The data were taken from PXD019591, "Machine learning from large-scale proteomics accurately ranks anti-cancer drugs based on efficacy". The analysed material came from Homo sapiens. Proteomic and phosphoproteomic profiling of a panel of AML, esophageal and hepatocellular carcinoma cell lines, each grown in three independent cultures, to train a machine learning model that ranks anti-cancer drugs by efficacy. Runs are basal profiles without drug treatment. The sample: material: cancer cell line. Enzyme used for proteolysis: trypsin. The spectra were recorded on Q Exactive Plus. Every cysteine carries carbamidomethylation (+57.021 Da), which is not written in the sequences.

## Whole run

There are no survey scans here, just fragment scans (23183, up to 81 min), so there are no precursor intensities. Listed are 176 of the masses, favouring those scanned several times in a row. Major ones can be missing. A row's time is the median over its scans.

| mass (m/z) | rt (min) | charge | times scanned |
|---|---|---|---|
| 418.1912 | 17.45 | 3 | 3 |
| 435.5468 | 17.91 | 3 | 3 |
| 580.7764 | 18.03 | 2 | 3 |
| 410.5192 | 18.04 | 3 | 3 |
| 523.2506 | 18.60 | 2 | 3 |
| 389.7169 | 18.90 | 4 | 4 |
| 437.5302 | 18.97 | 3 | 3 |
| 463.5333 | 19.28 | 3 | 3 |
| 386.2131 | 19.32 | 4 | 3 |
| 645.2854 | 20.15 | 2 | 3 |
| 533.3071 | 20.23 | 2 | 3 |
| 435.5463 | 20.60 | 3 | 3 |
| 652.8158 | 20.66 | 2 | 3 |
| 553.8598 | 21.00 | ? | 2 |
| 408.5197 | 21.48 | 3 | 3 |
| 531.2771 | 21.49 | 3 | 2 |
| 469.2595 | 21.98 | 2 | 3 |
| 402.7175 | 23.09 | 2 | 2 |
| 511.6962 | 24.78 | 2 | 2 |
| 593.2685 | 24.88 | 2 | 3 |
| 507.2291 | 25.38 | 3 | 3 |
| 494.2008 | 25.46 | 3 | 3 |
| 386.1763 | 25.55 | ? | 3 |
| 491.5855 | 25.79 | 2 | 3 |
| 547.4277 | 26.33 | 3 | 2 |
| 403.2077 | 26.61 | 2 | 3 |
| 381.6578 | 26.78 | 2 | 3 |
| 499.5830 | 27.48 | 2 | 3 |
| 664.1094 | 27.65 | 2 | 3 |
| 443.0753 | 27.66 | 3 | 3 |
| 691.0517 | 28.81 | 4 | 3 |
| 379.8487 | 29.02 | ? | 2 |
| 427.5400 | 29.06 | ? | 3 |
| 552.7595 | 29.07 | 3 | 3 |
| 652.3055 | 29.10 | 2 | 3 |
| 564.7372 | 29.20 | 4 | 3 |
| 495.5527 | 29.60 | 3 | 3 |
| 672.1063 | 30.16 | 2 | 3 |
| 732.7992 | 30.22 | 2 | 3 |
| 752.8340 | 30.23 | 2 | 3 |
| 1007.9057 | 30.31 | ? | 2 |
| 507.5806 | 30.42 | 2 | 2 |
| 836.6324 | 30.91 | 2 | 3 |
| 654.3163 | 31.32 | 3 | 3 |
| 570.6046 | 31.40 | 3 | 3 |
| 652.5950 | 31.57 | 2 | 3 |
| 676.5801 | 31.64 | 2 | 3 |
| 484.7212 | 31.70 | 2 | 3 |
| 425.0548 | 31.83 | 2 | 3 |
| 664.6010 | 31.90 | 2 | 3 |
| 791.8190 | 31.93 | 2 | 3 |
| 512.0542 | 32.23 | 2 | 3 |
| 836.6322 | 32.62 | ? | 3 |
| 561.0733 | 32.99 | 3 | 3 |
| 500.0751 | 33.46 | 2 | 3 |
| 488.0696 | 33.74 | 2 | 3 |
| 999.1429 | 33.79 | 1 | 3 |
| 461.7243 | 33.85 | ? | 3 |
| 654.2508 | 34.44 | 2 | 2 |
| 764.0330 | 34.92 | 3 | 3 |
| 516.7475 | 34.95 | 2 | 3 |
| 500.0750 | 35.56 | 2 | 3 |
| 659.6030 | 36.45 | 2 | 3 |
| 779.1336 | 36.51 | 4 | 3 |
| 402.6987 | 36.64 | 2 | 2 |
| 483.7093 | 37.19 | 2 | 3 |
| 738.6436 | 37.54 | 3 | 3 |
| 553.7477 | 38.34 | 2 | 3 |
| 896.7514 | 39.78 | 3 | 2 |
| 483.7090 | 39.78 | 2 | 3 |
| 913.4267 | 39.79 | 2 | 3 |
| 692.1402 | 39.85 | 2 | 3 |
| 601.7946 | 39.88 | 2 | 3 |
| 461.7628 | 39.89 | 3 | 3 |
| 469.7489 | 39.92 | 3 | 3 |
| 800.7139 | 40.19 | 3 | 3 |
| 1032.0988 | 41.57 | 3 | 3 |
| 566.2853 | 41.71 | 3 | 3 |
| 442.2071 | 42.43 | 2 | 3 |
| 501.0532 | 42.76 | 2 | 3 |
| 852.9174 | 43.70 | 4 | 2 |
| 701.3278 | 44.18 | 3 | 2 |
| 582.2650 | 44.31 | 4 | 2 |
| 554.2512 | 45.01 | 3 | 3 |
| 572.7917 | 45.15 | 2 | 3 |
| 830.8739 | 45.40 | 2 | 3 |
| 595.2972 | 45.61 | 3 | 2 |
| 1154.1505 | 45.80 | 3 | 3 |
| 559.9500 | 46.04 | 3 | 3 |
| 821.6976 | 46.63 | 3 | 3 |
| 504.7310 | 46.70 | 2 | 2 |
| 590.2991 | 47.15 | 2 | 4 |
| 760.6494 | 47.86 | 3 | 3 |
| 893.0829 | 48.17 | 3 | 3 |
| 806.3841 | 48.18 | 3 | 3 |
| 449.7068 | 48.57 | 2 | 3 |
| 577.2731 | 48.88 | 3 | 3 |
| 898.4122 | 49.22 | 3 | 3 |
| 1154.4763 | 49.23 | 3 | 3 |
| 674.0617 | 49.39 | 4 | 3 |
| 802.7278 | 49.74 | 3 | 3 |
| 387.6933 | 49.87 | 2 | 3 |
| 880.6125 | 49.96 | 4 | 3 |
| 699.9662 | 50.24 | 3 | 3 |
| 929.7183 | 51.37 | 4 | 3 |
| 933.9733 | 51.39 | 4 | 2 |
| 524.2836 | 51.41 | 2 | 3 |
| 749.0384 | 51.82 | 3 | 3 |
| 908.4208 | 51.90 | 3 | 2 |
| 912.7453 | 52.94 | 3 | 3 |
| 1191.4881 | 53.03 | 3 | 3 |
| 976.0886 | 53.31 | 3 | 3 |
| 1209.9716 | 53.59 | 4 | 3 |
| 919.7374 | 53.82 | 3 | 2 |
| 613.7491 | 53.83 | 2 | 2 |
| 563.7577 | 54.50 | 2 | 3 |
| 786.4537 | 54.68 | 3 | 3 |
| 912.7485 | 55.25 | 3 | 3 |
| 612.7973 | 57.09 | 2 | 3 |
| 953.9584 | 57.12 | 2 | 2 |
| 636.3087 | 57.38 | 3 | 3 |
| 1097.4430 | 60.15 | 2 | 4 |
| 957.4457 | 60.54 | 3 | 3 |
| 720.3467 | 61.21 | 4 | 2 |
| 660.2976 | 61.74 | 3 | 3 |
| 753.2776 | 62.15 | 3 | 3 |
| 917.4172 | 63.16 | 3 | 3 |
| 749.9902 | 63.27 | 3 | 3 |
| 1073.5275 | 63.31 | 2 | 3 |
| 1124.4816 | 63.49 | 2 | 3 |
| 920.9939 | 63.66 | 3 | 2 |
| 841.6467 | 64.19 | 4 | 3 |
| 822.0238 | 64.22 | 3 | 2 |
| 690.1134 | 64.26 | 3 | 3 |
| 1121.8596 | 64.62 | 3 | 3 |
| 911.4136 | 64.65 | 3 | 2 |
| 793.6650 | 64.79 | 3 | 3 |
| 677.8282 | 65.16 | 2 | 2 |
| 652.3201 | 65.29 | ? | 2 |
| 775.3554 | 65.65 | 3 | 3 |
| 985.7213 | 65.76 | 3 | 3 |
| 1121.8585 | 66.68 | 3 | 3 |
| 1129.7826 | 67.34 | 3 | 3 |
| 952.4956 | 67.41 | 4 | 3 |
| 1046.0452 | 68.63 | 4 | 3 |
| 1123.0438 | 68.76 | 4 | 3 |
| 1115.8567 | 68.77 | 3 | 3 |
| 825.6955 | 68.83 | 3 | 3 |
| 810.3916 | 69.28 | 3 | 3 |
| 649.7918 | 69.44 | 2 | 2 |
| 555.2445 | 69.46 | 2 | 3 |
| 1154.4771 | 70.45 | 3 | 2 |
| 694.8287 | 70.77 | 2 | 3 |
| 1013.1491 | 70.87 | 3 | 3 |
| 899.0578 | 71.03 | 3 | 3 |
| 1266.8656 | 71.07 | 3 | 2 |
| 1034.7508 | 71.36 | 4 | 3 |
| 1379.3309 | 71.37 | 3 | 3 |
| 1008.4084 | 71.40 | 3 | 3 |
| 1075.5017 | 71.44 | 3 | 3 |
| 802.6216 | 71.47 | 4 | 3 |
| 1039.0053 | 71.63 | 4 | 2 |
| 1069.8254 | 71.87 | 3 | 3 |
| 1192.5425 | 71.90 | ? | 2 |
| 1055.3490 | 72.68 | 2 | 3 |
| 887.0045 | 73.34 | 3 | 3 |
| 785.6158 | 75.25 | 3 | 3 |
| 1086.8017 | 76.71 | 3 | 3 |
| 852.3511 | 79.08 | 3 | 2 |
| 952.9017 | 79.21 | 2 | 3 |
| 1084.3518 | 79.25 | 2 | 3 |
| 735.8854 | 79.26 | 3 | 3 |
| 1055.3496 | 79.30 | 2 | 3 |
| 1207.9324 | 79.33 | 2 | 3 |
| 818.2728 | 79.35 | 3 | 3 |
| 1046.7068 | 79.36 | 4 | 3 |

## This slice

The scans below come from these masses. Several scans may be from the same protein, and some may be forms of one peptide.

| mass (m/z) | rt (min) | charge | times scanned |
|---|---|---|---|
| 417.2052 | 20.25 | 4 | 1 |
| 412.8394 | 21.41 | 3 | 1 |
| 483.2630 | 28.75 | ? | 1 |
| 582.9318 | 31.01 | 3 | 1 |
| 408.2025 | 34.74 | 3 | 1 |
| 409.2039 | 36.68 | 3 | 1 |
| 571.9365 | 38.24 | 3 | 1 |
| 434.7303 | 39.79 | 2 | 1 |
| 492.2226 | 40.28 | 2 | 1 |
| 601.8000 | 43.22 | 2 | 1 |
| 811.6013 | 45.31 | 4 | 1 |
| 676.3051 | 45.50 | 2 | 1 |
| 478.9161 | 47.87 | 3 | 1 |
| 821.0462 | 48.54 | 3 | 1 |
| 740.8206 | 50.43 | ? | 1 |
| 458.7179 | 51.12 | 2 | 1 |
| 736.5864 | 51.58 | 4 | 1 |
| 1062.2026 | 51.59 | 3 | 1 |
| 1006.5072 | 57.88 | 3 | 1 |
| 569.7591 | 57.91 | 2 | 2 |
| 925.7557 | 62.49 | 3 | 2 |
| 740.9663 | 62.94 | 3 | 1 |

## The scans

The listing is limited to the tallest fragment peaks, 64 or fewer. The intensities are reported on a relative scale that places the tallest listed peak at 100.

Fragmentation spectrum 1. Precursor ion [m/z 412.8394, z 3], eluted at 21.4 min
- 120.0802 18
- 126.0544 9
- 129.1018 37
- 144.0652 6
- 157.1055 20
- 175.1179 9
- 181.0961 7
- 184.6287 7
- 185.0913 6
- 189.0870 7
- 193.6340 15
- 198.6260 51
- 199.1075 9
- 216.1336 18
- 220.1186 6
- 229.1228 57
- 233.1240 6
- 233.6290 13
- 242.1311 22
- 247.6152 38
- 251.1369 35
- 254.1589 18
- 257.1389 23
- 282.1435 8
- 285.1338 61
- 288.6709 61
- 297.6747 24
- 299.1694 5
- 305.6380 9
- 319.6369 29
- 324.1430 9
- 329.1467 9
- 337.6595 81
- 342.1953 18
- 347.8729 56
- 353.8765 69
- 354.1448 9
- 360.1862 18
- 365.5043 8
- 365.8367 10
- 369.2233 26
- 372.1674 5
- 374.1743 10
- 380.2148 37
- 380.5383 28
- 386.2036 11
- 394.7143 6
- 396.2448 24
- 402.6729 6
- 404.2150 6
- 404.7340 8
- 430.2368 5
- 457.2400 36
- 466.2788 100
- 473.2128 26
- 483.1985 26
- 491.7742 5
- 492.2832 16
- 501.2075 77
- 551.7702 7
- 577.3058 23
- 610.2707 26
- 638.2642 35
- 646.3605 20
Assignments: 285.1338 [b2], 372.1674 [b3], 501.2075 [b4], 638.2642 [b5], 319.6369 [b5++], 129.1018 [y1-H2O], 216.1336 [y2-H2O], 404.2150 [y4-H3PO4], 251.1369 [y5-H3PO4++], 483.1985 [b4-H2O], 402.6729 [b7-H3PO4++], 257.1389 [a2], 473.2128 [a4], 610.2707 [a5], 120.0802 [immonium F]
Top hit: HFSEHPS[+79.9663]TSK
How sure: about even, 60%
Other possibilities: HFSEHPSTS[+79.9663]K (less likely, 30%); HFSEHPST[+79.9663]SK (less likely, 5%)
Same sequence; the site is what is uncertain.
From: 17S U2 SnRNP complex component HTATSF1 (HTATSF1, O43719)

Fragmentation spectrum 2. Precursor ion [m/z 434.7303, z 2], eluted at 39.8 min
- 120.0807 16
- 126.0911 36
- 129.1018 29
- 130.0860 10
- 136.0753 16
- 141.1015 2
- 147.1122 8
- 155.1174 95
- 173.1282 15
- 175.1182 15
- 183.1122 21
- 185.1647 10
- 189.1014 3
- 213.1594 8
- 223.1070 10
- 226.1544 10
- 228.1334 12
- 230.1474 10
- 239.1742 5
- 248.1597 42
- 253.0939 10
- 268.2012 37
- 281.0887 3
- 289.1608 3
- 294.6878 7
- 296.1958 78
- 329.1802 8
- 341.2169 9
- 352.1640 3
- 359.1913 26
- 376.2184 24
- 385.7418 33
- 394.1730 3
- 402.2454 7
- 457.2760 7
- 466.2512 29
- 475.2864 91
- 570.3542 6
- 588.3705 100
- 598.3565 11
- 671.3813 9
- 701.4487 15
Assignments: 147.1122 [y1], 248.1597 [y2], 376.2184 [y3], 475.2864 [y4], 588.3705 [y5], 294.6878 [y5++], 701.4487 [y6], 281.0887 [b2], 394.1730 [b3], 129.1018 [y1-H2O], 130.0860 [y1-NH3], 230.1474 [y2-H2O], 359.1913 [y3-NH3], 457.2760 [y4-H2O], 570.3542 [y5-H2O], 183.1122 [b2-H3PO4], 296.1958 [b3-H3PO4], 253.0939 [a2], 385.7418 [prec-H3PO4++], 185.1647 [internal LV-CO], 213.1594 [internal LV], 228.1334 [internal VQ], 329.1802 [internal VQT], 341.2169 [internal LVQ]
Top hit: S[+79.9663]LLVQTK
How sure: almost certain, 99%
From: Large ribosomal subunit protein uL3 (RPL3, P39023)

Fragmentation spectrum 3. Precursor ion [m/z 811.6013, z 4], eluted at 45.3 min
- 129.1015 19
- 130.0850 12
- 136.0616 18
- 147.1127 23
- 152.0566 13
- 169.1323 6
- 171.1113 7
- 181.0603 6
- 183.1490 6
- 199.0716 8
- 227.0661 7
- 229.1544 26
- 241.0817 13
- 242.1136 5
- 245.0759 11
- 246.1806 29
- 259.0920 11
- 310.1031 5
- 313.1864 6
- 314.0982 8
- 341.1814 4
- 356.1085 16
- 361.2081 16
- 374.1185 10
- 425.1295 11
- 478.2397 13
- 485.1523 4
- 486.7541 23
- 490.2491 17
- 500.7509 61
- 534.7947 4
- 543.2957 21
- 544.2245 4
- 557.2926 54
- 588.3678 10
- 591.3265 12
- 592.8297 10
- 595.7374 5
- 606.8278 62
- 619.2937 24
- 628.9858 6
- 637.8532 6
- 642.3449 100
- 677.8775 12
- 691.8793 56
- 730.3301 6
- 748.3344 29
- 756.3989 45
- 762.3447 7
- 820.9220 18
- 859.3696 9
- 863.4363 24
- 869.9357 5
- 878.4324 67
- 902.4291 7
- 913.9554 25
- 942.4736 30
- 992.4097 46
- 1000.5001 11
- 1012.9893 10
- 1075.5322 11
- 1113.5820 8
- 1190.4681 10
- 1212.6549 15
Assignments: 147.1127 [y1], 246.1806 [y2], 361.2081 [y3], 490.2491 [y4], 619.2937 [y5], 748.3344 [y6], 992.4097 [y8], 242.1136 [b3], 341.1814 [b4], 478.2397 [b5], 591.3265 [b6], 863.4363 [b9], 1000.5001 [b10], 500.7509 [b10++], 1113.5820 [b11], 557.2926 [b11++], 1212.6549 [b12], 606.8278 [b12++], 642.3449 [b13++], 691.8793 [b14++], 756.3989 [b15++], 820.9220 [b16++], 878.4324 [b17++], 913.9554 [b18++], 129.1015 [y1-H2O], 130.0850 [y1-NH3], 229.1544 [y2-NH3], 730.3301 [y6-H2O], 859.3696 [y7-H2O], 1190.4681 [y10-H3PO4], 595.7374 [y10-H3PO4++], 1012.9893 [b20-H3PO4++], 313.1864 [a4], 171.1113 [internal VA], 227.0661 [internal ED-H2O], 241.0817 [internal EE-H2O], 245.0759 [internal ED], 259.0920 [internal EE], 356.1085 [internal EED-H2O], 374.1185 [internal EED]
Top hit: SGPVHISGQHLVAVEEDAES[+79.9663]EDEEEEDVK
How sure: almost certain, 99%
From: Nucleophosmin (NPM1, P06748)

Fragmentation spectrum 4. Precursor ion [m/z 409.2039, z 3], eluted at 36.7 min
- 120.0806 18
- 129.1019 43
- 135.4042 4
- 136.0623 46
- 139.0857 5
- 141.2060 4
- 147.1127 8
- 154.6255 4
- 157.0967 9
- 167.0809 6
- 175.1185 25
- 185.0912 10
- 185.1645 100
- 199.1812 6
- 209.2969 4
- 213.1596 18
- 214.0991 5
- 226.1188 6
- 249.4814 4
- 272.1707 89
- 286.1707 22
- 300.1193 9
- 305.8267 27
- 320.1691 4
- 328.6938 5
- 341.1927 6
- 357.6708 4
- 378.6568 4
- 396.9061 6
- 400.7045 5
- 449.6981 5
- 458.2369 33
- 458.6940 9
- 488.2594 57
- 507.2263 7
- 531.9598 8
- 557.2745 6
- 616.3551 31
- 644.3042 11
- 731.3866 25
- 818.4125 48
Assignments: 175.1185 [y1], 272.1707 [y2], 357.6708 [y5++], 458.6940 [y7++], 507.2263 [y8++], 213.1596 [b2], 341.1927 [y3-H3PO4], 488.2594 [y4-H3PO4], 616.3551 [y5-H3PO4], 731.3866 [y6-H3PO4], 818.4125 [y7-H3PO4], 449.6981 [y7-H2O++], 458.2369 [y8-H3PO4++], 185.1645 [a2], 157.0967 [internal PS-CO], 167.0809 [internal PS-H2O], 185.0912 [internal PS], 300.1193 [internal PSD], 120.0806 [immonium F]
Top hit: LVPSDKFS[+79.9663]PR
How sure: almost certain, 99%
From: Centrosomal protein of 170 kDa (CEP170, Q5SW79)

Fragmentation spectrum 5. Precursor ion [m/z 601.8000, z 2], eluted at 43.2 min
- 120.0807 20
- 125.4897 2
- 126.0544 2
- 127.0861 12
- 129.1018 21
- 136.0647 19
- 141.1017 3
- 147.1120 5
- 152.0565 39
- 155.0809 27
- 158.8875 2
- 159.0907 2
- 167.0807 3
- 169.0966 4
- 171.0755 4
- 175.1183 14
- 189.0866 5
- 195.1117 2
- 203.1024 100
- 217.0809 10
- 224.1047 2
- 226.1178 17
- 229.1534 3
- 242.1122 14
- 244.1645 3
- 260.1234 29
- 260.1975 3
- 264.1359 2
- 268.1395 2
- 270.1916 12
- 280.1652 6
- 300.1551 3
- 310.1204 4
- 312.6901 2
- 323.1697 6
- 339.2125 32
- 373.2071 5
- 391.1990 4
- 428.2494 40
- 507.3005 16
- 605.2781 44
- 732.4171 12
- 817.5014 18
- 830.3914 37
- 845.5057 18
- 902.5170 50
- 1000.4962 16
Assignments: 203.1024 [y2], 260.1234 [y3], 373.2071 [y4], 270.1916 [b2], 605.2781 [b5], 830.3914 [b7], 1000.4962 [b9], 242.1122 [y3-H2O], 339.2125 [b3-H3PO4], 507.3005 [b5-H3PO4], 732.4171 [b7-H3PO4], 902.5170 [b9-H3PO4], 127.0861 [internal GP-CO], 141.1017 [internal PA-CO], 155.0809 [internal GP], 169.0966 [internal PA], 226.1178 [internal PQ]
Top hit: RLS[+79.9663]PAPQLGPS
How sure: almost certain, 99%
From: SUN domain-containing protein 2 (SUN2, Q9UH99)

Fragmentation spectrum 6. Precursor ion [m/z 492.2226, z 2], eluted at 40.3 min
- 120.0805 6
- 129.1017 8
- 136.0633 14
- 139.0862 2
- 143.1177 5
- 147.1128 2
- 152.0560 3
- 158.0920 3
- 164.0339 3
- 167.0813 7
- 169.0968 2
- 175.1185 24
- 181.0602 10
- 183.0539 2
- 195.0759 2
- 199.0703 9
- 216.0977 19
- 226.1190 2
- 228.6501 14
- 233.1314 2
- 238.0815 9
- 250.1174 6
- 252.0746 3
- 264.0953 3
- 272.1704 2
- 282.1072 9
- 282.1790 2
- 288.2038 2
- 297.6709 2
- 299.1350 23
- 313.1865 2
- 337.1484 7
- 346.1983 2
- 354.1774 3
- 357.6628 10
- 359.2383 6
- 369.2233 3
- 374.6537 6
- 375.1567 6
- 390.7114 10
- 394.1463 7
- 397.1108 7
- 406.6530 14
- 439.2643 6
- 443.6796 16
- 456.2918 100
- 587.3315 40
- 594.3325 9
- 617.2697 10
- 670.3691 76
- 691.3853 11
Assignments: 175.1185 [y1], 288.2038 [y2], 359.2383 [y3], 456.2918 [y4], 228.6501 [y4++], 587.3315 [y5], 216.0977 [b2], 397.1108 [b3], 158.0920 [y1-NH3], 439.2643 [y4-NH3], 670.3691 [y6-H3PO4], 199.0703 [b2-NH3], 299.1350 [b3-H3PO4], 169.0968 [internal PA], 282.1790 [internal PAL]
Top hit: SQT[+79.9663]MPALR
How sure: almost certain, 99%
From: Dedicator of cytokinesis protein 11 (DOCK11, Q5JSL3)

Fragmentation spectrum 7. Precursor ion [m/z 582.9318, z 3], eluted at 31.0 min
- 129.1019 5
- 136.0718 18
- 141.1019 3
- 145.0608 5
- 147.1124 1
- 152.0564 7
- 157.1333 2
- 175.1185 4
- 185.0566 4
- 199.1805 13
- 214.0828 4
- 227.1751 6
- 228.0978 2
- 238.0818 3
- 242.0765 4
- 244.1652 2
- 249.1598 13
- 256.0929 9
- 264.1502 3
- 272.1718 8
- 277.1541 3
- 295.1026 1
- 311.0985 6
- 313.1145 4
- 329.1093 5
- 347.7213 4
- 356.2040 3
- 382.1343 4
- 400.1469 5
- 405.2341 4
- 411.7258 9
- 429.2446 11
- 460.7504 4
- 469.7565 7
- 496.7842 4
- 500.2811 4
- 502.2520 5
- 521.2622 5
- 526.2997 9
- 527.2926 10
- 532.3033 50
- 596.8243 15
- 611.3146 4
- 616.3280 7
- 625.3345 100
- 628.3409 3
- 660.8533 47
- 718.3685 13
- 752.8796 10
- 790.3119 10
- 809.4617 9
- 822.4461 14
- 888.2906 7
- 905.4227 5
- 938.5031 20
Assignments: nothing assigned
Top hit: no confident match

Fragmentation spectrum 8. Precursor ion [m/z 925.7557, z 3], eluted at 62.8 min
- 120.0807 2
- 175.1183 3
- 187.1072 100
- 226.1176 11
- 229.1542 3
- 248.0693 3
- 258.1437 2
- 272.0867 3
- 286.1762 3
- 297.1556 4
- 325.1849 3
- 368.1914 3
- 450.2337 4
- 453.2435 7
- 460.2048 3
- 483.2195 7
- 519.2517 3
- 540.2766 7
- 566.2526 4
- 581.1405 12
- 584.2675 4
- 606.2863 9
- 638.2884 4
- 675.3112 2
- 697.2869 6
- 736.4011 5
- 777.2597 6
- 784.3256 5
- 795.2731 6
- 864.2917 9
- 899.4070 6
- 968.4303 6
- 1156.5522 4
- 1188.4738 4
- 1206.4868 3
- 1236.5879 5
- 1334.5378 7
Assignments: 187.1072 [y2], 286.1762 [y3], 248.0693 [b2], 795.2731 [b7], 1206.4868 [b11], 1334.5378 [b12], 581.1405 [b5-H2O], 777.2597 [b7-H2O], 784.3256 [b8-H3PO4], 864.2917 [b8-H2O], 1188.4738 [b11-H2O], 226.1176 [internal PQ], 258.1437 [internal SVA], 297.1556 [internal PQA], 325.1849 [internal PQV], 368.1914 [internal PQAA], 453.2435 [internal PQVQ], 483.2195 [internal PQAAD], 584.2675 [internal PQAADT]
Top hit: SCS[+79.9663]PSPVSPQVQPQAADTISDSVAVPA
How sure: about even, 60%
Other possibilities: SCSPS[+79.9663]PVSPQVQPQAADTISDSVAVPA (less likely, 25%)
Same sequence; the site is what is uncertain.
From: Anillin (ANLN, Q9NQW6)

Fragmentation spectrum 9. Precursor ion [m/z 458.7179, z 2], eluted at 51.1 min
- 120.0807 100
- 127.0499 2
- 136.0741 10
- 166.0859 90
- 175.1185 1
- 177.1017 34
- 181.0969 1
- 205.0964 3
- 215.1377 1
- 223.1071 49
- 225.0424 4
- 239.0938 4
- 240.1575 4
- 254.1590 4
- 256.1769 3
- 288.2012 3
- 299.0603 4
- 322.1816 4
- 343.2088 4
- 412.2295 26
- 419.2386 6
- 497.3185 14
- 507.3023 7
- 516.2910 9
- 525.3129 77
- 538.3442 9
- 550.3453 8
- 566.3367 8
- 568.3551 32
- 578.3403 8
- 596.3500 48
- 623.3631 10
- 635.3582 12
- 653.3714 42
Assignments: 166.0859 [y1], 223.1071 [y2], 256.1769 [b2], 343.2088 [b3], 205.0964 [y2-H2O], 412.2295 [b4-H3PO4], 525.3129 [b5-H3PO4], 596.3500 [b6-H3PO4], 653.3714 [b7-H3PO4], 120.0807 [immonium F]
Top hit: RVSS[+79.9663]LAGF
How sure: almost certain, 98%
From: Transient receptor potential cation channel subfamily M member 7 (TRPM7, Q96QT4)

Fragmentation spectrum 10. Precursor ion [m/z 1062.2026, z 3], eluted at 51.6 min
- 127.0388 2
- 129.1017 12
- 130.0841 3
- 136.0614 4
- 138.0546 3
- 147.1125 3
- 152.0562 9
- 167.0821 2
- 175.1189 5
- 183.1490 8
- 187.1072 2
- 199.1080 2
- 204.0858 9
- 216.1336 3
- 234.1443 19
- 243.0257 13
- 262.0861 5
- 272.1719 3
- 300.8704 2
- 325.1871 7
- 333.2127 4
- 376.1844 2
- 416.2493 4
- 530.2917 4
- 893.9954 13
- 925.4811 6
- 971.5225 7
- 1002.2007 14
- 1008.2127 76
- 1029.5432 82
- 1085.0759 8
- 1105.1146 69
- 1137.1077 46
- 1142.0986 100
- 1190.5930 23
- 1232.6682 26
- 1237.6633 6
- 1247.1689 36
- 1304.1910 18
Assignments: nothing assigned
Top hit: none found

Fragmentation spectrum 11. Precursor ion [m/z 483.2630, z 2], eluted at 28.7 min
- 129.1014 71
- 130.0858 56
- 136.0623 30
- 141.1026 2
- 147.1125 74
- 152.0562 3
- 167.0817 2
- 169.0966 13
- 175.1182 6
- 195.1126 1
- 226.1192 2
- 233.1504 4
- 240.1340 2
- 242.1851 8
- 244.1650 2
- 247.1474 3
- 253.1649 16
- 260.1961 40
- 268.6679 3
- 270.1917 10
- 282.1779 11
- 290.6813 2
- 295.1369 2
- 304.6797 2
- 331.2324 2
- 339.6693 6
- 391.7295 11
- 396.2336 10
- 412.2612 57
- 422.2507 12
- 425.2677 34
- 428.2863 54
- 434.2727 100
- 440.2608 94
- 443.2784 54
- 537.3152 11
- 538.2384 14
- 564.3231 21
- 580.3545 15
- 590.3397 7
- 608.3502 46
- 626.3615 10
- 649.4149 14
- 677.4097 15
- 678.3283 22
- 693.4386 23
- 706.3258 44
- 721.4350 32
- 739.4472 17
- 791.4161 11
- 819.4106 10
Assignments: 147.1125 [y1], 260.1961 [y2], 331.2324 [y3], 428.2863 [y4], 270.1917 [b2], 538.2384 [b4], 706.3258 [b6], 819.4106 [b7], 129.1014 [y1-H2O], 130.0858 [y1-NH3], 242.1851 [y2-H2O], 253.1649 [b2-NH3], 440.2608 [b4-H3PO4], 537.3152 [b5-H3PO4], 608.3502 [b6-H3PO4], 304.6797 [b6-H3PO4++], 721.4350 [b7-H3PO4], 678.3283 [a6], 791.4161 [a7], 434.2727 [prec-H3PO4++], 141.1026 [internal PA-CO], 169.0966 [internal PA], 282.1779 [internal PAL]
Top hit: LRTS[+79.9663]PALK
How sure: highly likely, 90%
Other possibilities: LRT[+79.9663]SPALK (less likely, 10%)
Same sequence; the site is what is uncertain.
From: Centrosomal protein of 170 kDa (CEP170, Q5SW79)

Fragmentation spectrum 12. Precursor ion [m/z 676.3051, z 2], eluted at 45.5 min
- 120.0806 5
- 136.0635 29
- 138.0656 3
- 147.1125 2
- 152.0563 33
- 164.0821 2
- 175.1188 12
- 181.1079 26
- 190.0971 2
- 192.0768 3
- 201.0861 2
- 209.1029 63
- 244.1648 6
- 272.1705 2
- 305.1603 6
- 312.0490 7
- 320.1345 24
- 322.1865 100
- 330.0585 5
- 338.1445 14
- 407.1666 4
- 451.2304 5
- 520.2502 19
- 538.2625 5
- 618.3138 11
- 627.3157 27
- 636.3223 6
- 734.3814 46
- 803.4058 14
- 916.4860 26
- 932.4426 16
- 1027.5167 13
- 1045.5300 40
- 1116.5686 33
Assignments: 175.1188 [y1], 322.1865 [y2], 538.2625 [y4], 734.3814 [y6], 209.1029 [b2], 338.1445 [b3], 451.2304 [b4], 305.1603 [y2-NH3], 803.4058 [y7-H3PO4], 916.4860 [y8-H3PO4], 1045.5300 [y9-H3PO4], 1116.5686 [y10-H3PO4], 320.1345 [b3-H2O], 520.2502 [b5-H3PO4], 932.4426 [b9-H3PO4], 181.1079 [a2], 627.3157 [prec-H3PO4++], 201.0861 [internal AE], 120.0806 [immonium F]
Top hit: HAELS[+79.9663]PVTDFR
How sure: almost certain, 99%
From: Splicing factor U2AF 35 kDa subunit (U2AF1, Q01081)

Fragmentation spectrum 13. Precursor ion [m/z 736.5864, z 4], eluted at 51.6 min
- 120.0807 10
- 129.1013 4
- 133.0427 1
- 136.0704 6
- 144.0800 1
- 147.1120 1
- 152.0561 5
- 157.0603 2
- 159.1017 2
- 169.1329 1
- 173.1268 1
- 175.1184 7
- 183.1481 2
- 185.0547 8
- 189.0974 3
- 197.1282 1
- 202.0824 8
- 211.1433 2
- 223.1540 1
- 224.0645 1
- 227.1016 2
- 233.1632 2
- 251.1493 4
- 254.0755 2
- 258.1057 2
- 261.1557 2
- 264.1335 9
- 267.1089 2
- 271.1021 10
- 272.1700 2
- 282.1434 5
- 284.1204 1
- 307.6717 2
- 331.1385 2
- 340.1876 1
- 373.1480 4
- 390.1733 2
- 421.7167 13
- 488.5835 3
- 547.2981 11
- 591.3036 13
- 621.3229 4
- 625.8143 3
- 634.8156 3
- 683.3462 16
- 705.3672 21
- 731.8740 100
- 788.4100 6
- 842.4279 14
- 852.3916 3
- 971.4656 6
Assignments: 175.1184 [y1], 547.2981 [y4], 705.3672 [y6], 842.4279 [y7], 421.7167 [y7++], 971.4656 [y8], 591.3036 [y10++], 634.8156 [y11++], 683.3462 [y12++], 731.8740 [y13++], 788.4100 [y14++], 202.0824 [b2], 625.8143 [y11-H2O++], 185.0547 [b2-NH3], 271.1021 [b3-H3PO4], 183.1481 [internal LP-CO], 211.1433 [internal LP], 223.1540 [internal HL-CO], 251.1493 [internal HL], 264.1335 [internal PPS-H2O], 267.1089 [internal EH], 282.1434 [internal PPS], 340.1876 [internal PLE], 621.3229 [internal PPSPLE], 120.0807 [immonium F]
Top hit: SNS[+79.9663]FNSTFEHHLPPSPLEHGTPFQR
How sure: about even, 55%
Other possibilities: SNSFNS[+79.9663]TFEHHLPPSPLEHGTPFQR (less likely, 30%); SNSFNST[+79.9663]FEHHLPPSPLEHGTPFQR (less likely, 15%)
Same sequence; the site is what is uncertain.
From: Regulation of nuclear pre-mRNA domain-containing protein 2 (RPRD2, Q5VT52)

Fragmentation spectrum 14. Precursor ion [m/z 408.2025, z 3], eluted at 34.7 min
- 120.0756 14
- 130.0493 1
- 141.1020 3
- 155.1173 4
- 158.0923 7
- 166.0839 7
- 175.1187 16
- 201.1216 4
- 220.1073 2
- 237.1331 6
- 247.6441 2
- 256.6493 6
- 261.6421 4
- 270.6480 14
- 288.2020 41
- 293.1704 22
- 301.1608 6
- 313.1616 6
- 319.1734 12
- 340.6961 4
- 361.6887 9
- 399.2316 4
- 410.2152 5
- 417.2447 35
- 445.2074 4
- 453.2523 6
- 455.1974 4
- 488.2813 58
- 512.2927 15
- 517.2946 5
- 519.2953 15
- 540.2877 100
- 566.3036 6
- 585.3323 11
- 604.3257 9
Assignments: 175.1187 [y1], 288.2020 [y2], 417.2447 [y3], 488.2813 [y4], 585.3323 [y5], 293.1704 [y5++], 301.1608 [b3], 158.0923 [y1-NH3], 399.2316 [y3-H2O], 519.2953 [y10-H3PO4++], 540.2877 [b6-H3PO4], 270.6480 [b6-H3PO4++], 319.1734 [b7-H3PO4++]
Top hit: SGRLS[+79.9663]GPAELR
How sure: almost certain, 99%
From: Melanoma inhibitory activity protein 2 (MIA2, Q96PC5)

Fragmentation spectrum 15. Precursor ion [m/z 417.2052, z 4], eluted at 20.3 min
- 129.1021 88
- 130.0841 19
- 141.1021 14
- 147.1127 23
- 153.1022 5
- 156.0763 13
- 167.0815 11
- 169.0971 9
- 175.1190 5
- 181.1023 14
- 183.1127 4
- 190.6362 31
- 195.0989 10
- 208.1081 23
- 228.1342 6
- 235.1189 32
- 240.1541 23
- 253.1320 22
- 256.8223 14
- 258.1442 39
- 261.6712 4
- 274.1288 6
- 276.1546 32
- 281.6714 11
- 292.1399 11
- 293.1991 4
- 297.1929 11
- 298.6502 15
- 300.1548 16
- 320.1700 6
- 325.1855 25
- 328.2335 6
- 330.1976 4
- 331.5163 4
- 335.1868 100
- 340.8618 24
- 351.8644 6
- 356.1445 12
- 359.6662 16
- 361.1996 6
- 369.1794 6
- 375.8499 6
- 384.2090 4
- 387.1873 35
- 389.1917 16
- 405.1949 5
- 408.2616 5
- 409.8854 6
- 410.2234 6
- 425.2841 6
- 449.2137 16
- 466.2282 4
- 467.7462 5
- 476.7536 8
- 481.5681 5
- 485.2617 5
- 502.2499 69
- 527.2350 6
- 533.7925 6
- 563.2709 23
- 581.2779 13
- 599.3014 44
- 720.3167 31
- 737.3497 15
Assignments: 147.1127 [y1], 276.1546 [y2], 405.1949 [y3], 502.2499 [y4], 599.3014 [y5], 300.1548 [y5++], 129.1021 [b2++], 425.2841 [b4], 261.6712 [b5++], 130.0841 [y1-NH3], 258.1442 [y2-H2O], 387.1873 [y3-H2O], 408.2616 [b4-NH3], 281.6714 [b6-NH3++], 330.1976 [b7-NH3++], 485.2617 [b10-H3PO4++], 533.7925 [b11-H3PO4++], 292.1399 [internal GPH], 297.1929 [internal KPA], 356.1445 [internal PEE], 389.1917 [internal PGPH]
Top hit: KKPAPGPHSS[+79.9663]PPEEK
How sure: about even, 60%
Other possibilities: KKPAPGPHS[+79.9663]SPPEEK (less likely, 35%)
Same sequence; the site is what is uncertain.
From: Paired amphipathic helix protein Sin3b (SIN3B, O75182)

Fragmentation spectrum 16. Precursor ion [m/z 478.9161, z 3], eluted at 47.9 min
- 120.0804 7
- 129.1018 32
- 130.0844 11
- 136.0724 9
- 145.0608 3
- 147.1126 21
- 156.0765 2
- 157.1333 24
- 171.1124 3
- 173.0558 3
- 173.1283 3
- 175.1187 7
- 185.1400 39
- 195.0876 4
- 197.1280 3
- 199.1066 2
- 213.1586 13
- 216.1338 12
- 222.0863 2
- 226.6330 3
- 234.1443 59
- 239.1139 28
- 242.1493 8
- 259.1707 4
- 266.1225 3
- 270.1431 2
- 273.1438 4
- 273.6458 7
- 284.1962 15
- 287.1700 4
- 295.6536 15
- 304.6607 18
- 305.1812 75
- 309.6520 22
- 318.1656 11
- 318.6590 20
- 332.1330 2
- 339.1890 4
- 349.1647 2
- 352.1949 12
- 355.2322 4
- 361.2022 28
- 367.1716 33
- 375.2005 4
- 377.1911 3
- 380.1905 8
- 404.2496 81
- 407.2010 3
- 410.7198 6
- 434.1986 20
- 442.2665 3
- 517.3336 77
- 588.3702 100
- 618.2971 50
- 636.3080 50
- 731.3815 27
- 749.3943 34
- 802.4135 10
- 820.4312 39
Assignments: 147.1126 [y1], 234.1443 [y2], 305.1812 [y3], 404.2496 [y4], 517.3336 [y5], 259.1707 [y5++], 588.3702 [y6], 239.1139 [b2], 367.1716 [b3], 129.1018 [y1-H2O], 130.0844 [y1-NH3], 216.1338 [y2-H2O], 287.1700 [y3-H2O], 349.1647 [b3-H2O], 636.3080 [b6-H3PO4], 318.6590 [b6-H3PO4++], 749.3943 [b7-H3PO4], 375.2005 [b7-H3PO4++], 820.4312 [b8-H3PO4], 410.7198 [b8-H3PO4++], 171.1124 [internal VA], 213.1586 [internal LV], 242.1493 [internal QL], 266.1225 [internal HQ], 284.1962 [internal ALV], 355.2322 [internal ALVA]
Top hit: THQLS[+79.9663]SLALVASK
How sure: more likely than not, 75%
Other possibilities: THQLSS[+79.9663]LALVASK (less likely, 20%)
Same sequence; the site is what is uncertain.
From: GEM-interacting protein (GMIP, Q9P107)

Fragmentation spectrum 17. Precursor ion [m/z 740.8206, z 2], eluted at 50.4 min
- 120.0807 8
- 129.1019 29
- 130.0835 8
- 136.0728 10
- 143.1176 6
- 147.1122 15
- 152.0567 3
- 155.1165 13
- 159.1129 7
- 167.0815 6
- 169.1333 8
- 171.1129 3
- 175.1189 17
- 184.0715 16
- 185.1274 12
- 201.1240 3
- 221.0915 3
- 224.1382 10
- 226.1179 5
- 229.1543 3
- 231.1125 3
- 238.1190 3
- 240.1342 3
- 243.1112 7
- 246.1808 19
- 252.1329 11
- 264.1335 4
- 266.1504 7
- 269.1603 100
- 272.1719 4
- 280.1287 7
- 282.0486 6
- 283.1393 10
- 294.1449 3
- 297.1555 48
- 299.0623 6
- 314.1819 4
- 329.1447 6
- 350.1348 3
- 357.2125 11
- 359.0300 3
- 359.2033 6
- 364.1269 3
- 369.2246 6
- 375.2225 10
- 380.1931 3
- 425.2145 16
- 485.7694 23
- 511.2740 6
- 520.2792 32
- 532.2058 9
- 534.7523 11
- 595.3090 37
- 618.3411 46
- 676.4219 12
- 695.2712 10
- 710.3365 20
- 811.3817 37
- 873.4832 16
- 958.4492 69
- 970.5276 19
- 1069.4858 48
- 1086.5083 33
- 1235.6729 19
Assignments: 147.1122 [y1], 246.1808 [y2], 375.2225 [y3], 595.3090 [y5], 710.3365 [y6], 811.3817 [y7], 958.4492 [y8], 1086.5083 [y9], 282.0486 [b2], 129.1019 [y1-H2O], 229.1543 [y2-NH3], 357.2125 [y3-H2O], 520.2792 [y4-H2O], 1069.4858 [y9-NH3], 534.7523 [y9-H2O++], 184.0715 [b2-H3PO4], 297.1555 [b3-H3PO4], 425.2145 [b4-H3PO4], 221.0915 [internal GY], 350.1348 [internal GYE], 120.0807 [immonium F], 136.0728 [immonium Y]
Top hit: NS[+79.9663]IQFTDGYEVK
How sure: almost certain, 99%
From: Ribosomal protein S6 kinase alpha-3 (RPS6KA3, P51812)

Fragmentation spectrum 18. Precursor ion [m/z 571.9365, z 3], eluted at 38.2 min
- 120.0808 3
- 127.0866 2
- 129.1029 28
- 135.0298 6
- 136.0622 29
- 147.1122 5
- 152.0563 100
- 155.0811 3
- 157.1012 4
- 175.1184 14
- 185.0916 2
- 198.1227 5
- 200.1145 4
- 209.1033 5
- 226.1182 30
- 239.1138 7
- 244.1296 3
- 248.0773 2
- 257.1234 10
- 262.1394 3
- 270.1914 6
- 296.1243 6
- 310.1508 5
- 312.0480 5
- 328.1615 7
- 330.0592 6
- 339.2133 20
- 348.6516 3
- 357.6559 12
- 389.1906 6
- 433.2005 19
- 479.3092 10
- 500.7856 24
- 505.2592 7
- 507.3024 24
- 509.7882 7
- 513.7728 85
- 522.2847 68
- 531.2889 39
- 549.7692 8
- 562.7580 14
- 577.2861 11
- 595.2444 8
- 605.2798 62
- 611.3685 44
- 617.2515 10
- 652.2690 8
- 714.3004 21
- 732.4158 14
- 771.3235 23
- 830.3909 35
Compared with scan 5, this peptide measures about 511.20 Da heavier. Recurring here: that scan's b2, b5 and b7. Moved by the same mass: that scan's y2 to 714.3004 (y7 here), y3 to 771.3235 (y8 here).
Assignments: 257.1234 [y2], 328.1615 [y3], 617.2515 [y6], 714.3004 [y7], 357.6559 [y7++], 771.3235 [y8], 270.1914 [b2], 605.2798 [b5], 830.3909 [b7], 239.1138 [y2-H2O], 310.1508 [y3-H2O], 348.6516 [y7-H2O++], 127.0866 [b2-NH3++], 339.2133 [b3-H3PO4], 507.3024 [b5-H3PO4], 732.4158 [b7-H3PO4], 577.2861 [a5], 595.2444 [internal PSSDAH]
Top hit: RLS[+79.9663]PAPQLGPSSDAHT
How sure: almost certain, 99%
From: SUN domain-containing protein 2 (SUN2, Q9UH99)

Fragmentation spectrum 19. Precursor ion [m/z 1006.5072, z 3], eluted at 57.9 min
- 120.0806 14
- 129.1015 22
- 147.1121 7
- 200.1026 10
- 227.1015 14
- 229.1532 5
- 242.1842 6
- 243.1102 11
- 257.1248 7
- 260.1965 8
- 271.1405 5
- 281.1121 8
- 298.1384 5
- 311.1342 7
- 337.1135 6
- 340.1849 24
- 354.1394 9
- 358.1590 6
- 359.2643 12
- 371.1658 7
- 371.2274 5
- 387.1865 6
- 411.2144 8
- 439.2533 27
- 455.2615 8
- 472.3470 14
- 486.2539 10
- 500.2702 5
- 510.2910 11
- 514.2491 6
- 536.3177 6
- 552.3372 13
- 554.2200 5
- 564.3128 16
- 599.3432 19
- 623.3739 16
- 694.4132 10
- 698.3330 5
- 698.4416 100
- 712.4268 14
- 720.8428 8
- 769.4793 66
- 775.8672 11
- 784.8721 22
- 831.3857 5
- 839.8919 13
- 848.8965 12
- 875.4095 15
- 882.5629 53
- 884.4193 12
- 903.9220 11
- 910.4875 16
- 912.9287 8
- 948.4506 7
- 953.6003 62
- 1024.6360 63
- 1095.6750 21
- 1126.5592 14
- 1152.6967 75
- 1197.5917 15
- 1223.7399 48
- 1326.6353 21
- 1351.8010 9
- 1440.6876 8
Assignments: 147.1121 [y1], 260.1965 [y2], 359.2643 [y3], 472.3470 [y4], 698.4416 [y6], 769.4793 [y7], 882.5629 [y8], 953.6003 [y9], 1024.6360 [y10], 1095.6750 [y11], 1152.6967 [y12], 1223.7399 [y13], 1351.8010 [y14], 242.1842 [b2], 371.2274 [b3], 500.2702 [b4], 599.3432 [b5], 712.4268 [b6], 129.1015 [y1-H2O], 694.4132 [b6-H2O], 910.4875 [b8-H3PO4], 1126.5592 [b10-H3PO4], 1197.5917 [b11-H3PO4], 1326.6353 [b12-H3PO4], 1440.6876 [b13-H3PO4], 720.8428 [b13-H3PO4++], 784.8721 [b14-H3PO4++], 848.8965 [b15-H3PO4++], 884.4193 [b16-H3PO4++], 912.9287 [b17-H3PO4++], 948.4506 [b18-H3PO4++], 200.1026 [internal QA], 227.1015 [internal PE], 243.1102 [internal NQ], 257.1248 [internal QQ], 271.1405 [internal AGAA], 298.1384 [internal APE], 340.1849 [internal PEI], 358.1590 [internal EEV], 371.1658 [internal NQQ], 387.1865 [internal KEE], 439.2533 [internal PEIV], 486.2539 [internal KEEV], 552.3372 [internal PEIVI]
Top hit: IKEEVLS[+79.9663]ESEAENQQAGAAALAPEIVIK
How sure: more likely than not, 70%
Other possibilities: IKEEVLSES[+79.9663]EAENQQAGAAALAPEIVIK (less likely, 30%)
Same sequence; the site is what is uncertain.
From: Anaphase-promoting complex subunit 4 (ANAPC4, Q9UJX5)

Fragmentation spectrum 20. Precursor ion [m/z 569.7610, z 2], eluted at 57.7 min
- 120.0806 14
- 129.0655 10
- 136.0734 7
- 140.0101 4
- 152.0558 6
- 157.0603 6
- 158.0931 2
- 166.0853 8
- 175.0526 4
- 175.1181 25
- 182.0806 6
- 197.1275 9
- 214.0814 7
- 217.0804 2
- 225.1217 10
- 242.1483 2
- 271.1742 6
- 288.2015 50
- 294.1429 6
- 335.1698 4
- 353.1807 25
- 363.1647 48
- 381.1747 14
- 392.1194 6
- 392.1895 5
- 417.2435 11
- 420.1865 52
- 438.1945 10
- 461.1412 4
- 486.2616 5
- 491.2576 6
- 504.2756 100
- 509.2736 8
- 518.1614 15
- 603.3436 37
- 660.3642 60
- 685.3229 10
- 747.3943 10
Assignments: 175.1181 [y1], 288.2015 [y2], 417.2435 [y3], 504.2756 [y4], 603.3436 [y5], 660.3642 [y6], 747.3943 [y7], 225.1217 [b2], 392.1194 [b3], 158.0931 [y1-NH3], 271.1742 [y2-NH3], 486.2616 [y4-H2O], 294.1429 [b3-H3PO4], 381.1747 [b4-H3PO4], 461.1412 [b4-H2O], 438.1945 [b5-H3PO4], 518.1614 [b5-H2O], 197.1275 [a2], 217.0804 [internal SE]
Top hit: [-17.0265]-QLS[+79.9663]SGVSEIR
How sure: almost certain, 99%
From: Heat shock protein beta-1 (HSPB1, P04792)

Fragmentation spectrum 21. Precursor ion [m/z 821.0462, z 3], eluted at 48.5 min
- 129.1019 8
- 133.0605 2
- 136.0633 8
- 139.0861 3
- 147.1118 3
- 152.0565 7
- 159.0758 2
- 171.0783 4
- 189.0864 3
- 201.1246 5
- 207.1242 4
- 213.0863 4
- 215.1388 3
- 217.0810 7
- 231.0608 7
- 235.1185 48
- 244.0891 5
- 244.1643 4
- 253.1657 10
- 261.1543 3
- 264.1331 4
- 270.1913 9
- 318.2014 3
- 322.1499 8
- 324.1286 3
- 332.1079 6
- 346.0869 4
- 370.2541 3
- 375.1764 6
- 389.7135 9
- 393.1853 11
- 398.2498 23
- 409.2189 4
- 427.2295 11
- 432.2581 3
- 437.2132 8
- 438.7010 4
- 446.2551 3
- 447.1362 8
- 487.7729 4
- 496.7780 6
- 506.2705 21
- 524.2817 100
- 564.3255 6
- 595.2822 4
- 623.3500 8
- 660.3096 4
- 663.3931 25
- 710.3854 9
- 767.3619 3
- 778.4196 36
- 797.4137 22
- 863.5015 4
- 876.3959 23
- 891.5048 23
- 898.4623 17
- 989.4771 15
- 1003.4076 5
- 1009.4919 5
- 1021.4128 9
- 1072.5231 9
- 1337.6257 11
Assignments: 427.2295 [y4], 524.2817 [y5], 623.3500 [y6], 710.3854 [y7], 797.4137 [y8], 898.4623 [y9], 270.1913 [b2], 398.2498 [b3], 876.3959 [b7], 438.7010 [b7++], 989.4771 [b8], 409.2189 [y4-H2O], 506.2705 [y5-H2O], 1009.4919 [y10-NH3], 253.1657 [b2-NH3], 564.3255 [b5-H3PO4], 663.3931 [b6-H3PO4], 778.4196 [b7-H3PO4], 389.7135 [b7-H3PO4++], 891.5048 [b8-H3PO4], 446.2551 [b8-H3PO4++], 1072.5231 [b9-H2O], 496.7780 [b9-H3PO4++], 1337.6257 [b12-H3PO4], 370.2541 [a3], 159.0758 [internal SA], 189.0864 [internal TS], 207.1242 [internal PH-CO], 215.1388 [internal LT], 217.0810 [internal TD], 231.0608 [internal DD], 235.1185 [internal PH], 322.1499 [internal PHS], 332.1079 [internal TDD], 346.0869 [internal DDD], 393.1853 [internal PHSA], 447.1362 [internal TDDD]
Top hit: IRQPS[+79.9663]VDLTDDDQTSSVPHSAI
How sure: almost certain, 99%
From: Centrosomal protein of 170 kDa (CEP170, Q5SW79)

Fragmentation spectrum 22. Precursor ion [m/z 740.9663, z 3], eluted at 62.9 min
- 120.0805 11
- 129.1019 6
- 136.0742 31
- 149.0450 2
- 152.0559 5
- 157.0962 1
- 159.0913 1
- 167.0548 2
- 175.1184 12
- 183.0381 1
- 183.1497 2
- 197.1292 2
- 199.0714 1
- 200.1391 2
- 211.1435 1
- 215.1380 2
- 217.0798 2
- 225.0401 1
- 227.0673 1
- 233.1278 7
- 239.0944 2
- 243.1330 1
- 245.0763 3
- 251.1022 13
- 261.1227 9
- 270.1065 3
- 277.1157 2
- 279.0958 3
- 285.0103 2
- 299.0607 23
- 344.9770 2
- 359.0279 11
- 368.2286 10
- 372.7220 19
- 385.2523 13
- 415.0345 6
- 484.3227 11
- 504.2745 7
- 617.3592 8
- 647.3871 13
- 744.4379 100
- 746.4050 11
Assignments: 175.1184 [y1], 385.2523 [y3], 484.3227 [y4], 647.3871 [y5], 744.4379 [y6], 372.7220 [y6++], 217.0798 [b2], 368.2286 [y3-NH3], 199.0714 [b2-H2O], 270.1065 [b3-H2O], 183.1497 [internal PL-CO], 197.1292 [internal VP], 211.1435 [internal PL], 227.0673 [internal ED-H2O], 233.1278 [internal PY-CO], 245.0763 [internal ED], 261.1227 [internal PY], 136.0742 [immonium Y]
Top hit: SEAEDEDDEDY[+79.9663]VPYVPLR
How sure: about even, 55%
Other possibilities: S[+79.9663]EAEDEDDEDYVPYVPLR (less likely, 30%)
Same sequence; the site is what is uncertain.
From: Probable ATP-dependent RNA helicase DDX41 (DDX41, Q9UJV9)

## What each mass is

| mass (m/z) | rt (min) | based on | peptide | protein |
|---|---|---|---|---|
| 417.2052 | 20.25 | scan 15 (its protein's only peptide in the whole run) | KKPAPGPHSS[+79.9663]PPEEK (site uncertain) | SIN3B (rests on one peptide) |
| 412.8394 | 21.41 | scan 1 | HFSEHPS[+79.9663]TSK (site uncertain) | HTATSF1 |
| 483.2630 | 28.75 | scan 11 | LRTS[+79.9663]PALK (site uncertain) | CEP170 |
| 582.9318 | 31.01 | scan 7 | unknown | - |
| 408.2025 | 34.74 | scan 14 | SGRLS[+79.9663]GPAELR | MIA2 |
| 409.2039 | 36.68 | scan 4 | LVPSDKFS[+79.9663]PR | CEP170 |
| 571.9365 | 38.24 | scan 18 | RLS[+79.9663]PAPQLGPSSDAHT | SUN2 |
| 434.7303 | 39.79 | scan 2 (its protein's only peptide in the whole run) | S[+79.9663]LLVQTK | RPL3 (rests on one peptide) |
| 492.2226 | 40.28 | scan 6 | SQT[+79.9663]MPALR | DOCK11 |
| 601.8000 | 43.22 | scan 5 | RLS[+79.9663]PAPQLGPS | SUN2 |
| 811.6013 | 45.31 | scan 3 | SGPVHISGQHLVAVEEDAES[+79.9663]EDEEEEDVK | NPM1 |
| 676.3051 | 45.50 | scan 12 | HAELS[+79.9663]PVTDFR | U2AF1 |
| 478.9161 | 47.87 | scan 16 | THQLS[+79.9663]SLALVASK (site uncertain) | GMIP |
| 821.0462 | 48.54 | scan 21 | IRQPS[+79.9663]VDLTDDDQTSSVPHSAI | CEP170 |
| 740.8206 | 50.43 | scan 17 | NS[+79.9663]IQFTDGYEVK | RPS6KA3 |
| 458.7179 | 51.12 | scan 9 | RVSS[+79.9663]LAGF | TRPM7 |
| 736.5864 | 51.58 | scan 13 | SNS[+79.9663]FNSTFEHHLPPSPLEHGTPFQR (site uncertain) | RPRD2 |
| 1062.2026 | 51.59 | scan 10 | unknown | - |
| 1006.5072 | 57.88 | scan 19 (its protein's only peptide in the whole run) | IKEEVLS[+79.9663]ESEAENQQAGAAALAPEIVIK (site uncertain) | ANAPC4 (rests on one peptide) |
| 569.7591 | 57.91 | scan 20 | [-17.0265]-QLS[+79.9663]SGVSEIR | HSPB1 |
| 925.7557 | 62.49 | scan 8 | SCS[+79.9663]PSPVSPQVQPQAADTISDSVAVPA (site uncertain) | ANLN |
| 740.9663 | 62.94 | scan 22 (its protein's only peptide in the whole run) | SEAEDEDDEDY[+79.9663]VPYVPLR (site uncertain) | DDX41 (rests on one peptide) |

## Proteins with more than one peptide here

- Scans 4, 11 and 21: 3 peptides of Centrosomal protein of 170 kDa (CEP170, Q5SW79). These scans cover residues 1015-1036, 1191-1200 and 1257-1264 of its 1584 residues.
- Scans 5 and 18: 2 peptides of SUN domain-containing protein 2 (SUN2, Q9UH99). These scans cover residues 52-67 of its 717 residues.